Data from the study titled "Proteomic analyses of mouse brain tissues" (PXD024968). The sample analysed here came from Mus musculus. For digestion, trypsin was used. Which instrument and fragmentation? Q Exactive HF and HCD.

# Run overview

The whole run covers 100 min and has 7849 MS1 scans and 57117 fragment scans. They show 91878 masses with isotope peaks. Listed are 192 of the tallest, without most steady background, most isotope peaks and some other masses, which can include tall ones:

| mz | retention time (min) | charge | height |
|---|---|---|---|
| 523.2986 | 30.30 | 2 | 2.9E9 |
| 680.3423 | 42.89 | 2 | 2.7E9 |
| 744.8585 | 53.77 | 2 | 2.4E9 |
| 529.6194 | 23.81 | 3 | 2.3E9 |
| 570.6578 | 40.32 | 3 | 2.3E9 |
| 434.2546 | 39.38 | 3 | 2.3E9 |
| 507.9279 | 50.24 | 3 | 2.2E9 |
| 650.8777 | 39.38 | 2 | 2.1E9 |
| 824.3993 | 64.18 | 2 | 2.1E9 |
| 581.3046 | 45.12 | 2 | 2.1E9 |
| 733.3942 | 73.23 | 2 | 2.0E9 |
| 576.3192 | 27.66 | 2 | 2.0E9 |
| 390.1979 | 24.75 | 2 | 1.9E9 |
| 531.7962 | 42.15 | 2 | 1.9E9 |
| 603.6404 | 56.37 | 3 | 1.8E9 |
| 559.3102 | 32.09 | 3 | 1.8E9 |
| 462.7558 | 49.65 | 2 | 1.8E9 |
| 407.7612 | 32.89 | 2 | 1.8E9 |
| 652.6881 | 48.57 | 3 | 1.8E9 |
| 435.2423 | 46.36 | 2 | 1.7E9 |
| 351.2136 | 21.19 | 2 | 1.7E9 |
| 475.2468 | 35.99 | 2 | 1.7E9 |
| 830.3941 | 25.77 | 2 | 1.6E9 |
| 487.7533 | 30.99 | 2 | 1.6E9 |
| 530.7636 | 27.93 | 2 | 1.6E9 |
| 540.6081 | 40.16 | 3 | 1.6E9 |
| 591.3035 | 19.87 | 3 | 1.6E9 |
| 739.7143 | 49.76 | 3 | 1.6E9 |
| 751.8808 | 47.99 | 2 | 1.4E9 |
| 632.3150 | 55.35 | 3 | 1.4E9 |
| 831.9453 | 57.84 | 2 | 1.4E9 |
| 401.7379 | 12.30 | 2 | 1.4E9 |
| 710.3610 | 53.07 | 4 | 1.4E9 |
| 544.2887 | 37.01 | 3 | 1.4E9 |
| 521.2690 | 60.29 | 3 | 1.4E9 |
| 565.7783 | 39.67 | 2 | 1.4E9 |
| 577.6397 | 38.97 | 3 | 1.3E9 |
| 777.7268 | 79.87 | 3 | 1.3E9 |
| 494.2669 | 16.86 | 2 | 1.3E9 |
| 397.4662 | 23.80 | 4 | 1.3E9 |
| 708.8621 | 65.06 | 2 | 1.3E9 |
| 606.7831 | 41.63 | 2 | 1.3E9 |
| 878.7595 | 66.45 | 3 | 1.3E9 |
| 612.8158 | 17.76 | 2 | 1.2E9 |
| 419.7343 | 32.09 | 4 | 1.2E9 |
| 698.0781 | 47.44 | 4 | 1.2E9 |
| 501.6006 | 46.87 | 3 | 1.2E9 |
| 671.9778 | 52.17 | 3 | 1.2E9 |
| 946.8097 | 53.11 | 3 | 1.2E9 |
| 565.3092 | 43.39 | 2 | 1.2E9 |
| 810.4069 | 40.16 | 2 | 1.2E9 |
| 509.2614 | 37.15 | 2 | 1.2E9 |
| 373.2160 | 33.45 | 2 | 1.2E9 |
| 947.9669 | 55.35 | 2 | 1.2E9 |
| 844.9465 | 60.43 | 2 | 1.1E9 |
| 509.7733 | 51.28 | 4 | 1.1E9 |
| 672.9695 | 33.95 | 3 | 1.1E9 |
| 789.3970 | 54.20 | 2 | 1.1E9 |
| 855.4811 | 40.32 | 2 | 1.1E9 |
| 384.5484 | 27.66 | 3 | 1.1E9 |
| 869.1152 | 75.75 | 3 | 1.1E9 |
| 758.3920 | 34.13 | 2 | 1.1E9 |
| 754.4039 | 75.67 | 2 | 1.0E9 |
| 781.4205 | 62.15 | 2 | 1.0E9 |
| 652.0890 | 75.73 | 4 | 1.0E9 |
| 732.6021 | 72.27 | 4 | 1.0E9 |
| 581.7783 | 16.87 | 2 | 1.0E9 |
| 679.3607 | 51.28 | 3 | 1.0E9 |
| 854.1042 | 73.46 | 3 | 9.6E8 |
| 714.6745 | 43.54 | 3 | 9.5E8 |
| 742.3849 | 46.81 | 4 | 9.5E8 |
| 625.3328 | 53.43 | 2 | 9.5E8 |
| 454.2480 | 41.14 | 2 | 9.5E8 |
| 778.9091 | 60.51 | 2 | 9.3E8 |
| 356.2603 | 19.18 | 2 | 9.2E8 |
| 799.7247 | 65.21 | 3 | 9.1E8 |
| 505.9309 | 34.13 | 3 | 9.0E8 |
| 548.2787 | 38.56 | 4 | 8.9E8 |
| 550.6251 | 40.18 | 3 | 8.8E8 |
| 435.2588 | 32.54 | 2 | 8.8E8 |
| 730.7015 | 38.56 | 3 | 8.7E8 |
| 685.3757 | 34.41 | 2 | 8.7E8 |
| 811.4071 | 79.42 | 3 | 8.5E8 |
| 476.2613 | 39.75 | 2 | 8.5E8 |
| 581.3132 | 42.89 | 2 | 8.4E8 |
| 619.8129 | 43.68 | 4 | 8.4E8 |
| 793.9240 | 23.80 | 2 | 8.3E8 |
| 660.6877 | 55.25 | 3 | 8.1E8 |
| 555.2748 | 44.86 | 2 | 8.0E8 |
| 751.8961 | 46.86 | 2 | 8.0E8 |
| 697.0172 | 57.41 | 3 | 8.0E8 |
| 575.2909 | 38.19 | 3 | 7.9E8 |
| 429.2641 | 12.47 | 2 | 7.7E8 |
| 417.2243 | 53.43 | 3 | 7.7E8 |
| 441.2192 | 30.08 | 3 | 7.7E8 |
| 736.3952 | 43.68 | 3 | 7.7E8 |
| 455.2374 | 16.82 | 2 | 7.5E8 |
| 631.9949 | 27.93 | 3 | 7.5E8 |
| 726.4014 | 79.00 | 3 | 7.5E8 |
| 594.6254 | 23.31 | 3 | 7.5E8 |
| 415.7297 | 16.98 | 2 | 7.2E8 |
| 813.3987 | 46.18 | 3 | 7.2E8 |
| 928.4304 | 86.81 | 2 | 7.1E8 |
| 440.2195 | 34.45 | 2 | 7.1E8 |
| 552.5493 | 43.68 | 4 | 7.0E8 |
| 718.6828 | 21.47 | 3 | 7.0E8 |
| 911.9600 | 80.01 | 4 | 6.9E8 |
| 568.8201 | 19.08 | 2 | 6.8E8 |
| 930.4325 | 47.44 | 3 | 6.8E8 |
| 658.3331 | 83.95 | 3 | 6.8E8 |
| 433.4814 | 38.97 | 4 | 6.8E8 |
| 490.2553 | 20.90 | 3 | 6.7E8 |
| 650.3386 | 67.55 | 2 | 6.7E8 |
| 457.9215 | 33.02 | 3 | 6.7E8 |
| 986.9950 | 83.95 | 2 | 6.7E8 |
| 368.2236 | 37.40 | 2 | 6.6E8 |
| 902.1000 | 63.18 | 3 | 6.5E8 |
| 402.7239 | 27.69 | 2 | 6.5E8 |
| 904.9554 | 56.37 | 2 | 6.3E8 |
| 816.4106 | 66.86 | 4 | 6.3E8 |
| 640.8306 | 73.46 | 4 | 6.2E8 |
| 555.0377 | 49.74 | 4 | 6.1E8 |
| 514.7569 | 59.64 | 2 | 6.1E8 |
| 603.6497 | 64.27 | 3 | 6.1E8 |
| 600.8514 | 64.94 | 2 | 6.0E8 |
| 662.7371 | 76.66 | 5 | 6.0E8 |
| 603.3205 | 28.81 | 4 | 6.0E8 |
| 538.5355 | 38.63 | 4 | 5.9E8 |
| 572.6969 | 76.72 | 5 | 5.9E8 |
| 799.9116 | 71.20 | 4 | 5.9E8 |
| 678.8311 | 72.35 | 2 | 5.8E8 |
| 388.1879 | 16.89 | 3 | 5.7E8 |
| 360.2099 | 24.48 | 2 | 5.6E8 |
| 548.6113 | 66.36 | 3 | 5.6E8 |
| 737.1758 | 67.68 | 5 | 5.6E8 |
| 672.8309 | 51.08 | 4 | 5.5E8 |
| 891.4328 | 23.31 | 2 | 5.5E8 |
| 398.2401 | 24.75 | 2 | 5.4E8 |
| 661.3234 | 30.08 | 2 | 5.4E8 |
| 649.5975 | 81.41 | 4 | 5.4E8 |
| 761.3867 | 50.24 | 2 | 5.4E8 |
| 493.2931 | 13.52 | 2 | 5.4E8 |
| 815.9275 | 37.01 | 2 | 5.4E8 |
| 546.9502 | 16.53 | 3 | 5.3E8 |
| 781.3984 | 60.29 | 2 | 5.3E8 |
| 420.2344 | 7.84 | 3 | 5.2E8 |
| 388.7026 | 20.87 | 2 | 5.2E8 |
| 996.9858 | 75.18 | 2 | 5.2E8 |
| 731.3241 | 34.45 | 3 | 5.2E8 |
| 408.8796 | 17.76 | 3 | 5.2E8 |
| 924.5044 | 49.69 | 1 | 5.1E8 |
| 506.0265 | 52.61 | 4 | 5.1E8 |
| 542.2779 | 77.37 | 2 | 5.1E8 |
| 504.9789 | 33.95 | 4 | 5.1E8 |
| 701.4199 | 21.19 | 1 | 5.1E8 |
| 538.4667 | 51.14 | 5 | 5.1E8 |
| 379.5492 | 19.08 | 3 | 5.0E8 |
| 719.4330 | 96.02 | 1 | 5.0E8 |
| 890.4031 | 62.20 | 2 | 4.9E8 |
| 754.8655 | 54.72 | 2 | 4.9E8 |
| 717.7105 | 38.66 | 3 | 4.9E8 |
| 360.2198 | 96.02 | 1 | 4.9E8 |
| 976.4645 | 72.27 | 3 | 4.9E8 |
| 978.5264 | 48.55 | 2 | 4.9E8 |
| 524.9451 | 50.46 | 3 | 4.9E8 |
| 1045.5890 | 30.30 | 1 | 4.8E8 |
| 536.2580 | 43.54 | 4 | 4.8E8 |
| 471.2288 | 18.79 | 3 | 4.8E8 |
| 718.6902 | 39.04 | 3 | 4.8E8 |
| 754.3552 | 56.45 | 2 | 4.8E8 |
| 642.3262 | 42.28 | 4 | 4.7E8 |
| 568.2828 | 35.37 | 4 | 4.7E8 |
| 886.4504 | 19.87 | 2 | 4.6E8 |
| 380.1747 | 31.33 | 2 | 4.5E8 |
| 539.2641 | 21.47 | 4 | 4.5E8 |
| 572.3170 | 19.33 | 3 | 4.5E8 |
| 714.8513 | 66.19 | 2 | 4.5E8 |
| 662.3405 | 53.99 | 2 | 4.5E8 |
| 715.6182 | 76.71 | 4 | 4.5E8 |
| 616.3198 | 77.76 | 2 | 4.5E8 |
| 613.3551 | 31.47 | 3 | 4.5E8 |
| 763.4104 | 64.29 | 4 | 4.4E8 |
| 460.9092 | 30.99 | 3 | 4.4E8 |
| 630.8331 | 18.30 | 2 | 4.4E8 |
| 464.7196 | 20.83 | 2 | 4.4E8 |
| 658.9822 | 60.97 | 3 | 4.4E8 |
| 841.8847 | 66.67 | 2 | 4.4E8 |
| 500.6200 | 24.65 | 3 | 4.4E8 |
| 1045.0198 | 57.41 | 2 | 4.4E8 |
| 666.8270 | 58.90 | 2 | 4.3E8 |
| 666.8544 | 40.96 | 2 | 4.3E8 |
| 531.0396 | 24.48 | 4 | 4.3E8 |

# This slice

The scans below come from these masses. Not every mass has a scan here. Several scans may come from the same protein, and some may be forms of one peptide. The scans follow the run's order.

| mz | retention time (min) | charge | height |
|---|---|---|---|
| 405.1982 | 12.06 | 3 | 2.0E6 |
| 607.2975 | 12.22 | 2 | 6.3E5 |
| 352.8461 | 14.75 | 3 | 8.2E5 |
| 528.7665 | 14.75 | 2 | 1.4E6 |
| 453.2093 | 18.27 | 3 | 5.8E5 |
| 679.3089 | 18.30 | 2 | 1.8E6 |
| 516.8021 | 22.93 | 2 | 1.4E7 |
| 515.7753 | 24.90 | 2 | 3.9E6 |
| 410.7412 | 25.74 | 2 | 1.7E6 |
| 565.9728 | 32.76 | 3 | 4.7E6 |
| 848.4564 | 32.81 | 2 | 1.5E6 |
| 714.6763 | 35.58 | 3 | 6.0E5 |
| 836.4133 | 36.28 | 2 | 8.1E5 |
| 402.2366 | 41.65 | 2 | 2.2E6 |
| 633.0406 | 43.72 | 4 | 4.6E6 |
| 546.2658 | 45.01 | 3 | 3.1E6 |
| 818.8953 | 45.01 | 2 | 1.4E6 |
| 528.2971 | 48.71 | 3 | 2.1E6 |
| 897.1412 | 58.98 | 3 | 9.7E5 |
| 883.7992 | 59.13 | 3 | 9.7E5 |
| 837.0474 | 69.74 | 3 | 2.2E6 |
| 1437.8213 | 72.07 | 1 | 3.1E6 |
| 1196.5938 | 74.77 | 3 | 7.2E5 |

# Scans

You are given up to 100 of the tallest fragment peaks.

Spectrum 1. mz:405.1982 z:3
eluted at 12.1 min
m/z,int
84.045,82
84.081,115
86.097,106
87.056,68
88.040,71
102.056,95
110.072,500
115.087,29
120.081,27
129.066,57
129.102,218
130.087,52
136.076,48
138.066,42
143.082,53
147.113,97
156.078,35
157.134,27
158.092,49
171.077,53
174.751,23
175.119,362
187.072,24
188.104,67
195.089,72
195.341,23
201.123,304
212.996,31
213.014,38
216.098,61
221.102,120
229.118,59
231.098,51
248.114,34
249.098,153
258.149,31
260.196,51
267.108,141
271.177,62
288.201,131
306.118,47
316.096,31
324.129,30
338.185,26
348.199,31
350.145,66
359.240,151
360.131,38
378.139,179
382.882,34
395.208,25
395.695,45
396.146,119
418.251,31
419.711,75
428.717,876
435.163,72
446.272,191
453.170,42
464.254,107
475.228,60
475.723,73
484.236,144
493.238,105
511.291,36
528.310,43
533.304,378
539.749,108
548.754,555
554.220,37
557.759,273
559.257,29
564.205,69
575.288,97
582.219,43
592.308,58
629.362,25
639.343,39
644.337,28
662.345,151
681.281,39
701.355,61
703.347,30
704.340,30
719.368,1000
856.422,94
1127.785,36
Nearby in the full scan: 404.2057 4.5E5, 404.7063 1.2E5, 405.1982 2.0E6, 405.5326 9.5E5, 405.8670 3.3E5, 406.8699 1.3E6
Assignment: VEEHGESSALR
Estimated confidence: high, 99%
Fragment assignments: 719.368 -> y7; 428.717 -> y8++; 548.754 -> y10-H2O++; 110.072 -> immonium H; 533.304 -> y5; 175.119 -> y1; 201.123 -> a2; 557.759 -> y10++; 446.272 -> y4; 249.098 -> int(EH-H2O); 359.240 -> y3; 662.345 -> y6; 484.236 -> y9-H2O++; 267.108 -> int(EH); 288.201 -> y2; 86.097 -> immonium L/I; 493.238 -> y9++; 102.056 -> immonium E; 856.422 -> y8; 84.045 -> immonium E-H2O; 419.711 -> y8-H2O++; 195.089 -> int(HG); 271.177 -> y2-NH3; 701.355 -> y7-H2O; 229.118 -> b2; 158.092 -> y1-NH3; 306.118 -> int(EHG-H2O); 453.170 -> int(EEHG); 681.281 -> b6; 248.114 -> b4++; 258.149 -> y5-H2O++; 324.129 -> int(EHG); 644.337 -> y6-H2O; 187.072 -> int(GE)

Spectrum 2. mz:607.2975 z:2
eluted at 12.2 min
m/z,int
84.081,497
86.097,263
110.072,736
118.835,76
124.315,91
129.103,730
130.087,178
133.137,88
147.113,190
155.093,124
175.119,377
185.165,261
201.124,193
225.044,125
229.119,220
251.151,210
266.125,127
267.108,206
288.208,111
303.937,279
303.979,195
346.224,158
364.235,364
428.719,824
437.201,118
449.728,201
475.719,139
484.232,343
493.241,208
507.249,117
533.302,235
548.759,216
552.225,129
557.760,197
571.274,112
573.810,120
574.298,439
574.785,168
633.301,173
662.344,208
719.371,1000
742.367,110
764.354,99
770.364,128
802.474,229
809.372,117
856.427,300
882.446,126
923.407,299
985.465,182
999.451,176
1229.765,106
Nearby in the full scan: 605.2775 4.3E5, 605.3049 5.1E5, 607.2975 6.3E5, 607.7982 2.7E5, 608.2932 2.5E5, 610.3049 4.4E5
The same neutral mass as scan 1, in a different charge state and at about the same time. The peaks in common include scan 1's y2, y5, y6, y7, y8, y8++, y9++ and y10++.
Assignment: VEEHGESSALR
Estimated confidence: fairly high, 90%
Fragment assignments: 719.371 -> y7; 428.719 -> y8++; 110.072 -> immonium H; 175.119 -> y1; 484.232 -> y9-H2O++; 856.427 -> y8; 86.097 -> immonium L/I; 533.302 -> y5; 229.119 -> b2; 548.759 -> y10-H2O++; 493.241 -> y9++; 662.344 -> y6; 267.108 -> int(EH); 557.760 -> y10++; 201.124 -> a2; 985.465 -> y9; 288.208 -> y2

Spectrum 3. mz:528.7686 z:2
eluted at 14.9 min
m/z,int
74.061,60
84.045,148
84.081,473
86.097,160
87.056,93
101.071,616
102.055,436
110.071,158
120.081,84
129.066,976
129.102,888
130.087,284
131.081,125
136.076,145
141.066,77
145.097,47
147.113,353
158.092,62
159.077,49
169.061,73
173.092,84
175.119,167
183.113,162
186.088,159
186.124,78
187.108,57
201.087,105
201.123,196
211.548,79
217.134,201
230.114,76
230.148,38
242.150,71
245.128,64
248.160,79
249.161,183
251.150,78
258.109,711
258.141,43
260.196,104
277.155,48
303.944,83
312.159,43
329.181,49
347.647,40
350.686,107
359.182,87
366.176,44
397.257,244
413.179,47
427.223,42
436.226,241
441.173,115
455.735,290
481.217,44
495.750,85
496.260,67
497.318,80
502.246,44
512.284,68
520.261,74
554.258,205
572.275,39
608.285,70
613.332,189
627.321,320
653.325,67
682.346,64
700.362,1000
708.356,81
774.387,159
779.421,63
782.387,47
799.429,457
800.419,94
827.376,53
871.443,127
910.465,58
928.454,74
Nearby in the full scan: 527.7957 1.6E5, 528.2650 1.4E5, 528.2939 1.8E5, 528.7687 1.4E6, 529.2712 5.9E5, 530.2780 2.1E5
Assignment: GAEVSTDHLK
Estimated confidence: high, 99%
Fragment assignments: 700.362 -> y6; 129.066 -> b2; 129.102 -> y1-H2O; 258.109 -> b3; 101.071 -> a2; 84.081 -> immonium K-NH3; 799.429 -> y7; 102.055 -> immonium E; 147.113 -> y1; 455.735 -> y8-H2O++; 130.087 -> y1-NH3; 397.257 -> y3; 613.332 -> y5; 86.097 -> immonium L/I; 110.071 -> immonium H; 84.045 -> immonium E-H2O; 441.173 -> int(STDH); 350.686 -> y6++; 201.087 -> int(AE); 260.196 -> y2; 173.092 -> int(AE-CO); 251.150 -> int(HL); 230.114 -> a3; 520.261 -> prec-NH3++; 512.284 -> y4; 682.346 -> y6-H2O; 74.061 -> immonium T; 910.465 -> y8-H2O; 187.108 -> int(VS); 366.176 -> int(DHL)

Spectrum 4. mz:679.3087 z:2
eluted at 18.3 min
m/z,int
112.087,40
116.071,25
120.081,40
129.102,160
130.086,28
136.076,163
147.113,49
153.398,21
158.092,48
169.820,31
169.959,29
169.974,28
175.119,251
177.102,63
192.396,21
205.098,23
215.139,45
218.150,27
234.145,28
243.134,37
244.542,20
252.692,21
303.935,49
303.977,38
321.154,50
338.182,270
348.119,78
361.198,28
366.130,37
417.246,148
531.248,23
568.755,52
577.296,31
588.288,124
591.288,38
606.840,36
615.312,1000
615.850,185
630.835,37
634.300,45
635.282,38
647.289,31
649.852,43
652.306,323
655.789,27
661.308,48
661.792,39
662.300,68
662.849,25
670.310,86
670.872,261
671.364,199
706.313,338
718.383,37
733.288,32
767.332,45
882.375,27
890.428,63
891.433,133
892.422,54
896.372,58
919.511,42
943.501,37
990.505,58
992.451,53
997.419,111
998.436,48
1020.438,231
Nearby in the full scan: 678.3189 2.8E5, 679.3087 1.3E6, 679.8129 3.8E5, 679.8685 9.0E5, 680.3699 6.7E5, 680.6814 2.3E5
Assignment: GFRTEDQGEYR
Estimated confidence: high, 99%
Fragment assignments: 706.313 -> b6; 652.306 -> y5; 338.182 -> y2; 175.119 -> y1; 1020.438 -> b9; 136.076 -> immonium Y; 997.419 -> y8; 670.310 -> prec-H2O++; 177.102 -> a2; 896.372 -> y7; 568.755 -> y9-NH3++; 321.154 -> y2-NH3; 158.092 -> y1-NH3; 767.332 -> y6; 634.300 -> y5-H2O; 120.081 -> immonium F; 112.087 -> immonium R-NH3; 591.288 -> b5; 635.282 -> y5-NH3; 361.198 -> b3; 205.098 -> b2

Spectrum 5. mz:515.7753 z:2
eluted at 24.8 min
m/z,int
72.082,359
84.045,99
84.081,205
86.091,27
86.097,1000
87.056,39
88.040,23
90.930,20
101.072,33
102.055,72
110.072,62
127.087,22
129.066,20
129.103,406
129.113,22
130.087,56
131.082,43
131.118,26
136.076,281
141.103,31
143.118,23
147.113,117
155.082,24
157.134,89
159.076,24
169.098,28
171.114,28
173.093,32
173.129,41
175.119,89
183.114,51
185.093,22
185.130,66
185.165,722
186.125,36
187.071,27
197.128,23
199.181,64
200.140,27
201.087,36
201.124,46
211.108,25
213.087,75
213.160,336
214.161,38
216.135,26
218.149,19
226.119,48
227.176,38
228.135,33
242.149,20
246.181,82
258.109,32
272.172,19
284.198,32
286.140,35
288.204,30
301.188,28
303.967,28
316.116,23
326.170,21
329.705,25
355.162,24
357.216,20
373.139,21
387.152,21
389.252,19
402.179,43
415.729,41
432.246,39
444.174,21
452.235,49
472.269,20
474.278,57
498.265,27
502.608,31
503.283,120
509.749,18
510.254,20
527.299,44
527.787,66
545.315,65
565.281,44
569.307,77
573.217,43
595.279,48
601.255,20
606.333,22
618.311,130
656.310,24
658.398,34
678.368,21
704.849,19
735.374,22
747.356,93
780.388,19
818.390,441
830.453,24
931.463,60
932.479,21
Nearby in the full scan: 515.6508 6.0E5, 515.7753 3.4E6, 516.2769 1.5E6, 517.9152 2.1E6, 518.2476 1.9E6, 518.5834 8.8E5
Assignment: VLAEDAGEVK
Estimated confidence: high, 99%
Fragment assignments: 86.097 -> immonium L/I; 185.165 -> a2; 818.390 -> y8; 129.103 -> y1-H2O; 72.082 -> immonium V; 213.160 -> b2; 84.081 -> immonium K-NH3; 618.311 -> y6; 503.283 -> y5; 147.113 -> y1; 84.045 -> immonium E-H2O; 747.356 -> y7; 157.134 -> int(LA-CO); 246.181 -> y2; 102.055 -> immonium E; 185.130 -> int(LA); 130.087 -> y1-NH3; 432.246 -> y4; 201.087 -> int(AE); 286.140 -> int(GEV); 101.072 -> int(AG-CO); 258.109 -> int(AGE); 173.093 -> int(AE-CO); 284.198 -> b3; 187.071 -> int(DA); 159.076 -> int(DA-CO); 316.116 -> int(AED); 88.040 -> immonium D; 387.152 -> int(AEDA); 373.139 -> int(EDAG); 129.066 -> int(AG); 357.216 -> y3-H2O; 510.254 -> b5-H2O

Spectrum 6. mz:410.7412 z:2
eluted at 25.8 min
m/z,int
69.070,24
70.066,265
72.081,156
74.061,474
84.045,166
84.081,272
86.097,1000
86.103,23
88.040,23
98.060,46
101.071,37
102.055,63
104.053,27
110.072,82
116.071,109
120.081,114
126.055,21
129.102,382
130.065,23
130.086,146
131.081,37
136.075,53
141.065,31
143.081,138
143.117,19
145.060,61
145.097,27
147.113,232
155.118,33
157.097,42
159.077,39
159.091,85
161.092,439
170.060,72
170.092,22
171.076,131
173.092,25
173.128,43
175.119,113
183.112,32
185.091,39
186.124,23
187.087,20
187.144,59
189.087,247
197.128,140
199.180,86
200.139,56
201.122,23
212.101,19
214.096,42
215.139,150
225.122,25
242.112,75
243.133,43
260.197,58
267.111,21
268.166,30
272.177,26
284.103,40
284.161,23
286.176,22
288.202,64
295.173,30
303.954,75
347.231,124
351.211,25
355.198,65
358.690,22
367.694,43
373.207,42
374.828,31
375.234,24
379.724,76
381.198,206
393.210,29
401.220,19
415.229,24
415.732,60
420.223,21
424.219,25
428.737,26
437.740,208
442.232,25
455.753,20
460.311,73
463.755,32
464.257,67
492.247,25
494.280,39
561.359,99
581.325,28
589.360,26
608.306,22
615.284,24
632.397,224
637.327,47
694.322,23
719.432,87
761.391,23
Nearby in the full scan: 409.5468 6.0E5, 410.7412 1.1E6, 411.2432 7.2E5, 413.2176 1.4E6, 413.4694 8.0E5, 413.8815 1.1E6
Assignment: TSATLSIK
Estimated confidence: low, 50%
Competing matches: TSATLSLK (low, 50%)
The I/L forms fit the peaks equally well.
Fragment assignments, assuming the first: 86.097 -> immonium L/I; 74.061 -> a1; 161.092 -> a2; 129.102 -> y1-H2O; 84.081 -> immonium K-NH3; 189.087 -> b2; 147.113 -> y1; 632.397 -> y6; 215.139 -> int(TL); 130.086 -> y1-NH3; 197.128 -> int(TL-H2O); 171.076 -> b2-H2O; 347.231 -> y3; 561.359 -> y5; 719.432 -> y7; 242.112 -> b3-H2O; 460.311 -> y4; 187.144 -> int(TL-CO); 260.197 -> y2; 173.128 -> int(LS-CO); 373.207 -> int(SATL); 159.077 -> int(SA); 131.081 -> int(SA-CO); 183.112 -> int(LS-H2O); 141.065 -> int(SA-H2O); 268.166 -> int(ATL-H2O); 145.097 -> int(AT-CO); 272.177 -> y5-H2O++; 351.211 -> y7-H2O++; 173.092 -> int(AT); 201.122 -> int(LS); 286.176 -> int(ATL)

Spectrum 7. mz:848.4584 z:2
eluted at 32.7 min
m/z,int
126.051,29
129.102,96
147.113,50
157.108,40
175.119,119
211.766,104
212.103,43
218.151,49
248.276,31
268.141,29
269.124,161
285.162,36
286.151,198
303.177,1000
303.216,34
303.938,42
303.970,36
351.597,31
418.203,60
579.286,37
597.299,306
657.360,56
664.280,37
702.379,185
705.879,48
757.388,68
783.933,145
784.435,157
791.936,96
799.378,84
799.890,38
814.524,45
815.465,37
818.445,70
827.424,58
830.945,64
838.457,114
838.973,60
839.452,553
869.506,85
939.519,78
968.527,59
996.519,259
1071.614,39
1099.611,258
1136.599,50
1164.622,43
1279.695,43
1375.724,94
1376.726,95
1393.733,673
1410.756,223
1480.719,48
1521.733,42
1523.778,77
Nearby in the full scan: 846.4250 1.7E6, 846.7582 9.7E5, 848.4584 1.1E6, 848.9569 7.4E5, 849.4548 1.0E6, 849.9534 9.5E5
Assignment: ERPVDITKPLEDQR
Estimated confidence: high, 99%
Fragment assignments: 303.177 -> y2; 1393.733 -> b12; 839.452 -> prec-H2O++; 597.299 -> b5; 1099.611 -> y9; 1410.756 -> y12; 286.151 -> b2; 269.124 -> b2-NH3; 784.435 -> y13++ iso1; 783.933 -> y13++; 175.119 -> y1; 1376.726 -> b12-H2O iso1; 1375.724 -> b12-H2O; 939.519 -> b8; 757.388 -> y6; 418.203 -> y3; 968.527 -> y8-H2O; 657.360 -> y11++; 705.879 -> y12++; 157.108 -> y1-H2O; 579.286 -> b5-H2O; 268.141 -> b2-H2O

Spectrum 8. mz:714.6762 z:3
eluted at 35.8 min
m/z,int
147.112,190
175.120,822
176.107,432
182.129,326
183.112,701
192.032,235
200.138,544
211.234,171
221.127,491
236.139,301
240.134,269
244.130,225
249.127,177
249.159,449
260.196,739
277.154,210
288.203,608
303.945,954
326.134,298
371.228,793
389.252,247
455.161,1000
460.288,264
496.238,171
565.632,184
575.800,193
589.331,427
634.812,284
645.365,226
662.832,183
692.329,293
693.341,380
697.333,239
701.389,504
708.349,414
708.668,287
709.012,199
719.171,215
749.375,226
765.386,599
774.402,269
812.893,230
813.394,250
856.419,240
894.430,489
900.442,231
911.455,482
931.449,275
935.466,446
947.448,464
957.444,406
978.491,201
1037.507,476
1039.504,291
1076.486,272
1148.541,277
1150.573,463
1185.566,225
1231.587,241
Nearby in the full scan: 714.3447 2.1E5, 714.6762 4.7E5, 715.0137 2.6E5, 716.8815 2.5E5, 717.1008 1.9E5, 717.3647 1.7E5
Assignment: FTEGLRNEEATEGTM[Oxidation]ATLR
Estimated confidence: high, 98%
Fragment assignments: 175.120 -> y1; 288.203 -> y2; 765.386 -> y7; 701.389 -> y7-CH4SO; 221.127 -> a2; 894.430 -> y8; 947.448 -> b8; 693.341 -> prec-CH4SO+++; 708.668 -> prec-H2O+++; 1076.486 -> b9; 460.288 -> y4; 389.252 -> y3; 709.012 -> prec-NH3+++; 249.127 -> b2

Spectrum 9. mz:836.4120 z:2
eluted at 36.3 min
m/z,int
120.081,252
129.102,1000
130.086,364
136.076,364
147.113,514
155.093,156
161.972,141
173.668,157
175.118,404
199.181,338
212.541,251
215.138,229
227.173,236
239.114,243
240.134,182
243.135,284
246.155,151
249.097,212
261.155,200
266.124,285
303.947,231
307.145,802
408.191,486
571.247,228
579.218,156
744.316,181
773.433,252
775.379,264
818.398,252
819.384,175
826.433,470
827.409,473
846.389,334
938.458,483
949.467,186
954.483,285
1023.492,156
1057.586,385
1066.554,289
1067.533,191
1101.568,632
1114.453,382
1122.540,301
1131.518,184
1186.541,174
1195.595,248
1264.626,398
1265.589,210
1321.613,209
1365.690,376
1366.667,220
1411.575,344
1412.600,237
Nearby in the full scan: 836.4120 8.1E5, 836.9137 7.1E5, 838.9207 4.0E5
Assignment: ILAAERGDAGFYTC[Carbamidomethyl]K
Estimated confidence: high, 99%
Fragment assignments: 129.102 -> y1-H2O; 307.145 -> y2; 1101.568 -> b11; 147.113 -> y1; 408.191 -> y3; 827.409 -> prec-H2O++; 826.433 -> b8; 1264.626 -> b12; 1365.690 -> b13; 130.086 -> y1-NH3; 136.076 -> immonium Y; 199.181 -> a2; 846.389 -> y7; 954.483 -> b10; 120.081 -> immonium F; 227.173 -> b2; 571.247 -> y4

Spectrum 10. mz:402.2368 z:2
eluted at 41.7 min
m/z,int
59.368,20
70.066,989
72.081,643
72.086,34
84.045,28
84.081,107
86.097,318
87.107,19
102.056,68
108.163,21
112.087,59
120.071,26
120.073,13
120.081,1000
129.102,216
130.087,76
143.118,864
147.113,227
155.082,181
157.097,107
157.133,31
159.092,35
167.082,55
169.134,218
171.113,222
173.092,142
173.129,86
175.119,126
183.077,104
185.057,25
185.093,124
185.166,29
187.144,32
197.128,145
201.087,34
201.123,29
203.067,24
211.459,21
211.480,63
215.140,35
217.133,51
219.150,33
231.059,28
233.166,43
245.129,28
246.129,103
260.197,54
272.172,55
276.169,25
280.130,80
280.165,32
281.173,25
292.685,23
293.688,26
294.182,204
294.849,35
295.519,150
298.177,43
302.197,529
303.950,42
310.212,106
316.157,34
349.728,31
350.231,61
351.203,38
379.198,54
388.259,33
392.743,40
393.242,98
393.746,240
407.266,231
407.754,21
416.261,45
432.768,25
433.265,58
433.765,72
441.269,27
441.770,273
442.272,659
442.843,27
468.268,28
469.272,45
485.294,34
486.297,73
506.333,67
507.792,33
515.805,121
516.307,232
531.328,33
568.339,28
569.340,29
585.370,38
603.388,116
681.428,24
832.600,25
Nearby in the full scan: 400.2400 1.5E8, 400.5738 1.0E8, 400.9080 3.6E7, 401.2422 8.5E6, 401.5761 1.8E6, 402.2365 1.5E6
Assignment: EAPVLFK
Estimated confidence: high, 98%
Fragment assignments: 120.081 -> immonium F; 70.066 -> immonium P; 72.081 -> immonium V; 302.197 -> y5++; 86.097 -> immonium L/I; 407.266 -> y3; 147.113 -> y1; 169.134 -> int(PV-CO); 129.102 -> y1-H2O; 294.182 -> y2; 197.128 -> int(PV); 173.092 -> a2; 603.388 -> y5; 84.081 -> immonium K-NH3; 310.212 -> int(PVL); 183.077 -> b2-H2O; 280.130 -> b3-H2O; 130.087 -> y1-NH3; 102.056 -> a1; 506.333 -> y4; 379.198 -> b4-H2O; 201.087 -> b2; 84.045 -> immonium E-H2O; 276.169 -> y2-H2O

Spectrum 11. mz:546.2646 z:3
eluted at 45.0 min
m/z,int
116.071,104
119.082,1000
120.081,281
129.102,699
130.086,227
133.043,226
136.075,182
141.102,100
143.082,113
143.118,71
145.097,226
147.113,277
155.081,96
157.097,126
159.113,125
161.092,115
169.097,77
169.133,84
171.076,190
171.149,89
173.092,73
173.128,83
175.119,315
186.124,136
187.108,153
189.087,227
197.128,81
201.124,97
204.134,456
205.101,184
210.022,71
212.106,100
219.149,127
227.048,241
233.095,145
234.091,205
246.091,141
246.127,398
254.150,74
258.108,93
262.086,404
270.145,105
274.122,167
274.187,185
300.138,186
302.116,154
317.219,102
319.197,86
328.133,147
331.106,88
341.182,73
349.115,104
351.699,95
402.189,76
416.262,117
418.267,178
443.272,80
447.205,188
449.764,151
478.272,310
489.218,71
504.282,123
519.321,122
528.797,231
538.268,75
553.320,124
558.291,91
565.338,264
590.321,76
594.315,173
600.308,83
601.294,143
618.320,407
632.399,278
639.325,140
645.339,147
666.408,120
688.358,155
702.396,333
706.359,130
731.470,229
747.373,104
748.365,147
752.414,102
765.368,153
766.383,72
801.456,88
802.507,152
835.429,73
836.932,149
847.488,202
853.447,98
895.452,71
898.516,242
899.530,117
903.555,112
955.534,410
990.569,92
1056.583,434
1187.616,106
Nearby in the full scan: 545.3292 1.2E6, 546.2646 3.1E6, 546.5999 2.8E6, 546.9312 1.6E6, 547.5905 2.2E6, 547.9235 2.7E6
Assignment: TC[Carbamidomethyl]STMTGPVHFTIGK
Estimated confidence: high, 99%
Fragment assignments: 129.102 -> y1-H2O; 204.134 -> y2; 1056.583 -> y10; 955.534 -> y9; 262.086 -> b2; 702.396 -> y6; 478.272 -> y9++; 120.081 -> immonium F; 147.113 -> y1; 565.338 -> y5; 898.516 -> y8; 528.797 -> y10++; 130.086 -> y1-NH3; 133.043 -> immonium C(cam); 234.091 -> a2; 418.267 -> y4; 594.315 -> y11++; 688.358 -> y13++; 187.108 -> y2-NH3; 449.764 -> y8++; 186.124 -> y2-H2O; 159.113 -> y3++; 1187.616 -> y11; 349.115 -> b3; 317.219 -> y3; 201.124 -> y4-NH3++; 351.699 -> y6++; 331.106 -> b3-H2O; 801.456 -> y7; 254.150 -> int(GPV)
Probable co-eluting peptide: VSTAVLSITAK, charge 2, m/z 545.33; its peaks: 319.197 -> y3; 632.399 -> y6; 731.470 -> y7; 802.507 -> y8; 903.555 -> y9

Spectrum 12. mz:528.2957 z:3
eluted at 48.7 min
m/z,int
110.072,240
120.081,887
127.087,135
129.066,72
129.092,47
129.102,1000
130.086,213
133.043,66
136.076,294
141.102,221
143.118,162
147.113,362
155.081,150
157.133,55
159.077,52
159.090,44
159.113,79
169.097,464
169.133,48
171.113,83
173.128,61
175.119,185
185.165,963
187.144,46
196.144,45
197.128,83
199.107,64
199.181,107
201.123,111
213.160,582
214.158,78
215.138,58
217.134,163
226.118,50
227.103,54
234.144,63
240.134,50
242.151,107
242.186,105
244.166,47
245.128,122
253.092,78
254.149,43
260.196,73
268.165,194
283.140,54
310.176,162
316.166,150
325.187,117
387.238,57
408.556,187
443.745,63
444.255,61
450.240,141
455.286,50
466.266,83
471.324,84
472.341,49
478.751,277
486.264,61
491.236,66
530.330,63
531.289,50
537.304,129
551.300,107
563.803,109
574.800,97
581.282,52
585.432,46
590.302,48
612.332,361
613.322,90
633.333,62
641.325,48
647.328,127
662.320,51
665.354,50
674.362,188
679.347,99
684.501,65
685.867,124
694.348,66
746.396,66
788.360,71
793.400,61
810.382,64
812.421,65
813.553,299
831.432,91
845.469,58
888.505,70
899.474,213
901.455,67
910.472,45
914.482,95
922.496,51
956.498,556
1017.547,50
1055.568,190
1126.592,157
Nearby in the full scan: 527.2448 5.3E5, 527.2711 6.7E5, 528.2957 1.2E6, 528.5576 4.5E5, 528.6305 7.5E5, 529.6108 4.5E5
Assignment: LVFPAVGPQHAGVYK
Estimated confidence: high, 99%
Fragment assignments: 129.102 -> y1-H2O; 185.165 -> a2; 120.081 -> immonium F; 213.160 -> b2; 956.498 -> y9; 169.097 -> int(PA); 147.113 -> y1; 612.332 -> y12++; 136.076 -> immonium Y; 478.751 -> y9++; 110.072 -> immonium H; 141.102 -> int(PA-CO); 130.086 -> y1-NH3; 899.474 -> y8; 268.165 -> int(PAV); 1055.568 -> y10; 674.362 -> y6; 408.556 -> y12+++; 217.134 -> int(FP-CO); 143.118 -> int(AV-CO); 310.176 -> y2; 1126.592 -> y11; 155.081 -> int(GP); 316.166 -> int(FPA); 450.240 -> y8++; 127.087 -> int(GP-CO); 537.304 -> y5; 685.867 -> y13++; 245.128 -> int(FP); 325.187 -> int(PAVG); 563.803 -> y11++; 171.113 -> int(AV); 466.266 -> y4; 129.066 -> int(AG); 491.236 -> int(PQHAG); 283.140 -> int(GPQ); 226.118 -> int(PQ); 590.302 -> int(PQHAGV); 254.149 -> int(VGP)

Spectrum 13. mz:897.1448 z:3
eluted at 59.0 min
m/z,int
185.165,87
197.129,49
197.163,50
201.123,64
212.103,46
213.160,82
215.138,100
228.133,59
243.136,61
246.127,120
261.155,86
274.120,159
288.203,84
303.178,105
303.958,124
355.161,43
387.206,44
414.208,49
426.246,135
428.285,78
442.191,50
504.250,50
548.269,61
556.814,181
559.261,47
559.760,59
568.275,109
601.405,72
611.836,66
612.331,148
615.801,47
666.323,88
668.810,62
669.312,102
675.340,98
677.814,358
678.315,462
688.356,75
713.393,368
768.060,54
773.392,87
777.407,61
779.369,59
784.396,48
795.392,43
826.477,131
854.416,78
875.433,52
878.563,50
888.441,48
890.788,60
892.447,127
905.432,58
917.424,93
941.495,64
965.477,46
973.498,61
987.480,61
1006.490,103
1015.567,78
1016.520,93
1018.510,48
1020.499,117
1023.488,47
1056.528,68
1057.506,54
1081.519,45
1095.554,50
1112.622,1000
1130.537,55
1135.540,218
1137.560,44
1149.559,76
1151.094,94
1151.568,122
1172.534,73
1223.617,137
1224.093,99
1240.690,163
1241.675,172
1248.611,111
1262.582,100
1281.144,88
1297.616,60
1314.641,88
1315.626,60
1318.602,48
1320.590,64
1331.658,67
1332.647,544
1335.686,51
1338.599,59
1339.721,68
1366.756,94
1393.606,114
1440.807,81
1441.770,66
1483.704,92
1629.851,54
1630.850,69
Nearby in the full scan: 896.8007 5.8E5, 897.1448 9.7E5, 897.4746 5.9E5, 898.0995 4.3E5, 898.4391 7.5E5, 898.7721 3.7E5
Assignment: TPLHSNELNEITVQPGGYHVLTLR selected as M+1
Estimated confidence: fairly high, 90%
Fragment assignments: 1112.622 -> y10; 1332.647 -> b12-NH3; 1135.540 -> b10; 556.814 -> y10++; 1240.690 -> y11; 612.331 -> y11-NH3++; 892.447 -> b8; 1248.611 -> b11; 568.275 -> b10++; 1006.490 -> b9; 675.340 -> b12++; 666.323 -> b12-H2O++; 288.203 -> y2; 1440.807 -> y13; 1015.567 -> y9; 601.405 -> y5; 1331.658 -> b12-H2O; 611.836 -> y11-H2O++; 559.760 -> b10-NH3++; 779.369 -> b7; 875.433 -> b8-NH3; 615.801 -> b11-H2O++; 559.261 -> b10-H2O++; 212.103 -> int(PGG)

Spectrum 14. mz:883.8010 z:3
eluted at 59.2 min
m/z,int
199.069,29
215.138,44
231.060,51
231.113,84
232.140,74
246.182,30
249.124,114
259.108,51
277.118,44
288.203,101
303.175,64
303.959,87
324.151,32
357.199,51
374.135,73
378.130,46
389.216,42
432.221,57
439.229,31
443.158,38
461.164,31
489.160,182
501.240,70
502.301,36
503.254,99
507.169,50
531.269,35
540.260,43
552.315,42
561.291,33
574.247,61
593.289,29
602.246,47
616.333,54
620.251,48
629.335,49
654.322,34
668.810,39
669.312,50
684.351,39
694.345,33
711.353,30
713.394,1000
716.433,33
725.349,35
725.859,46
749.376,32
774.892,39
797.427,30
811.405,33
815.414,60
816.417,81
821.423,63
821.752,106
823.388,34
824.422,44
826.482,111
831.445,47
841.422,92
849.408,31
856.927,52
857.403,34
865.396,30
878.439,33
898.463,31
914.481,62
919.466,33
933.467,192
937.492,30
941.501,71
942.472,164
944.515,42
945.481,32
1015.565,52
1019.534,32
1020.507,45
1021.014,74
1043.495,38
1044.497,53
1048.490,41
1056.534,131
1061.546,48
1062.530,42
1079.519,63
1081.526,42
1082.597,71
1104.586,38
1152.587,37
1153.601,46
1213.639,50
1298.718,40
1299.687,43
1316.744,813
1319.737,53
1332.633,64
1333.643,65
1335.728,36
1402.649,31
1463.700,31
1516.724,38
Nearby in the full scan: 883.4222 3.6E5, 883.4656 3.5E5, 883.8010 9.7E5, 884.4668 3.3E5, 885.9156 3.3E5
Assignment: LAPPEVPQTYHDTALVVWKPGDGR selected as M+3
Estimated confidence: fairly high, 85%
Fragment assignments: 821.752 -> y22+++ iso1; 816.417 -> y7 iso1; 232.140 -> y2; 1021.014 -> y18++ iso1; 501.240 -> y5; 821.423 -> y22+++; 914.481 -> y8; 815.414 -> y7; 629.335 -> y6; 1020.507 -> y18++; 1298.718 -> y12; 725.349 -> b13++

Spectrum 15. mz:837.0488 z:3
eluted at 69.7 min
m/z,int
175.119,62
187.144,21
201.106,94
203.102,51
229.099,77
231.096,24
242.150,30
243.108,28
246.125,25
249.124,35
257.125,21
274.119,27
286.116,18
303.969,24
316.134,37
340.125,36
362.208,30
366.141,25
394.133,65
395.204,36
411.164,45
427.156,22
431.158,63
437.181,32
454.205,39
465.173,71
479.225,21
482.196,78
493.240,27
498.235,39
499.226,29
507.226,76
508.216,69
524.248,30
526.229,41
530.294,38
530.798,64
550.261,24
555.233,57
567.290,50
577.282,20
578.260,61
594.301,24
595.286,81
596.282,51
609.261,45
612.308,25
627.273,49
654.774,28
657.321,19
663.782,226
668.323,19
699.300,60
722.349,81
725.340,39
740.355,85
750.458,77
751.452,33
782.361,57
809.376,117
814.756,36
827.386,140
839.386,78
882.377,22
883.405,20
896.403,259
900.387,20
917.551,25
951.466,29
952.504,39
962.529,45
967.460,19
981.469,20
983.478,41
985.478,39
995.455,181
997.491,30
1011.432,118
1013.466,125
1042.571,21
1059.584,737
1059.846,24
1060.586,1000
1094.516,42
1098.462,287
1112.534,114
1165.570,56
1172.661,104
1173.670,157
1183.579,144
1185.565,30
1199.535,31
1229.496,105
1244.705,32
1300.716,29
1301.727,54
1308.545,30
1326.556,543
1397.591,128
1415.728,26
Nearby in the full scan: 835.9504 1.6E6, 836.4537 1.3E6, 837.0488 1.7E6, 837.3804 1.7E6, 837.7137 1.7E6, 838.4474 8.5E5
Assignment: SDHSVTLSWVAPMSDGGGGLC[Carbamidomethyl]GYR
Estimated confidence: high, 99%
Fragment assignments: 1326.556 -> y13; 1098.462 -> y11; 896.403 -> y9; 663.782 -> y13++; 995.455 -> b9-H2O; 1183.579 -> b11; 827.386 -> b8; 1397.591 -> y14; 1013.466 -> b9; 1011.432 -> y10; 809.376 -> b8-H2O; 1112.534 -> b10; 1229.496 -> y12; 201.106 -> int(PM-CO); 740.355 -> b7; 722.349 -> b7-H2O; 839.386 -> y8; 229.099 -> int(PM); 508.216 -> b5-H2O; 431.158 -> int(PMSD); 175.119 -> y1; 699.300 -> y14++; 782.361 -> y7; 555.233 -> y4; 1165.570 -> b11-H2O; 627.273 -> b6; 609.261 -> b6-H2O; 1094.516 -> b10-H2O; 526.229 -> b5; 985.478 -> a9; 498.235 -> b9-H2O++; 725.340 -> y6; 316.134 -> int(PMS); 395.204 -> y3; 340.125 -> b3; 1308.545 -> y13-H2O; 654.774 -> y13-H2O++; 274.119 -> int(SW); 246.125 -> int(SW-CO); 427.156 -> b4; 668.323 -> y5
Probable co-eluting peptide: AANNGALPPDLSYIVR, charge 2, m/z 835.95; its peaks: 257.125 -> b3; 499.226 -> b6; 612.308 -> b7; 962.529 -> y8; 1059.584 -> y9; 1172.661 -> y10

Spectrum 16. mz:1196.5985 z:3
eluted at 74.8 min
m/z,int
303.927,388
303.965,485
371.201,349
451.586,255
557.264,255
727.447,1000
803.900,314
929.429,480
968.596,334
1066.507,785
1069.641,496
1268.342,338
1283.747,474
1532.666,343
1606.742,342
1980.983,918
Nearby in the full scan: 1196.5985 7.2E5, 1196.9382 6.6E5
Assignment: RVDGESVWHPVSSGIPDC[Carbamidomethyl]YYNVTQLPVGVTVR selected as M+1
Estimated confidence: low, 60%
Fragment assignments: 727.447 -> y7; 1980.983 -> y17; 1066.507 -> b9; 1069.641 -> y10; 371.201 -> b3; 968.596 -> y9; 803.900 -> b15++; 557.264 -> b5

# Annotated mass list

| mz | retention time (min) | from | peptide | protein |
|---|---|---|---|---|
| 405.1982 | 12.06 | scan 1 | VEEHGESSALR | Obscn |
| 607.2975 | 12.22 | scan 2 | VEEHGESSALR | Obscn |
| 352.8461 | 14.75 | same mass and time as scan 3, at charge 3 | GAEVSTDHLK | Speg |
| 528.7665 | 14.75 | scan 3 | GAEVSTDHLK | Speg |
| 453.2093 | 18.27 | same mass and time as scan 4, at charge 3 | GFRTEDQGEYR | Obscn |
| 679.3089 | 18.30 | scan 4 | GFRTEDQGEYR | Obscn |
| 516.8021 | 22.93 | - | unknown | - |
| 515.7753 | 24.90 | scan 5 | VLAEDAGEVK | Obscn |
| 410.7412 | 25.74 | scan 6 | TSATLSIK (I or L uncertain) | Obscn (or a close relative) |
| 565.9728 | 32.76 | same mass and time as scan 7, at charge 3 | ERPVDITKPLEDQR | Obscn |
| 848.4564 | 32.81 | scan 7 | ERPVDITKPLEDQR | Obscn |
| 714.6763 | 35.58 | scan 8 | FTEGLRNEEATEGTM[Oxidation]ATLR | Obscn |
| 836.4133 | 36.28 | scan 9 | ILAAERGDAGFYTC[Carbamidomethyl]K | Speg |
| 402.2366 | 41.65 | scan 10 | EAPVLFK | Obscn |
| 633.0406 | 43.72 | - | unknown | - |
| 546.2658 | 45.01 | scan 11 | TC[Carbamidomethyl]STMTGPVHFTIGK | Obscn |
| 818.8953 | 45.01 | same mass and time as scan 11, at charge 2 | TC[Carbamidomethyl]STMTGPVHFTIGK | Obscn |
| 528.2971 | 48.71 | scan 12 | LVFPAVGPQHAGVYK | Speg |
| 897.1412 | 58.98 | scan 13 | TPLHSNELNEITVQPGGYHVLTLR selected as M+1 | Obscn |
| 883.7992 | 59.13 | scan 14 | LAPPEVPQTYHDTALVVWKPGDGR selected as M+3 | Speg |
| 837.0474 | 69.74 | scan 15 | SDHSVTLSWVAPMSDGGGGLC[Carbamidomethyl]GYR | Obscn |
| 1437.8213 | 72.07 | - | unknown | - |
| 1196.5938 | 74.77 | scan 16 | RVDGESVWHPVSSGIPDC[Carbamidomethyl]YYNVTQLPVGVTVR selected as M+1 (uncertain) | Speg, if the peptide is right |

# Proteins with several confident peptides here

- Scans 1, 2, 4, 5, 6, 7, 8, 10, 11, 13 and 15: 10 peptides of Obscurin (Obscn, A2AAJ9). These scans cover residues 159-169, 2418-2424, 2694-2703, 2873-2887, 3256-3269, 3475-3498, 4045-4063, 4208-4215, 5481-5504 and 5632-5642 of its 8886 residues. 1 of the peptides could also come from a close relative.
- Scans 3, 9, 12 and 14: 4 peptides of Striated muscle-specific serine/threonine-protein kinase (Speg, Q62407). These scans cover residues 934-948, 1250-1264, 1865-1874 and 2684-2707 of its 3262 residues. Scan 16 may belong here too.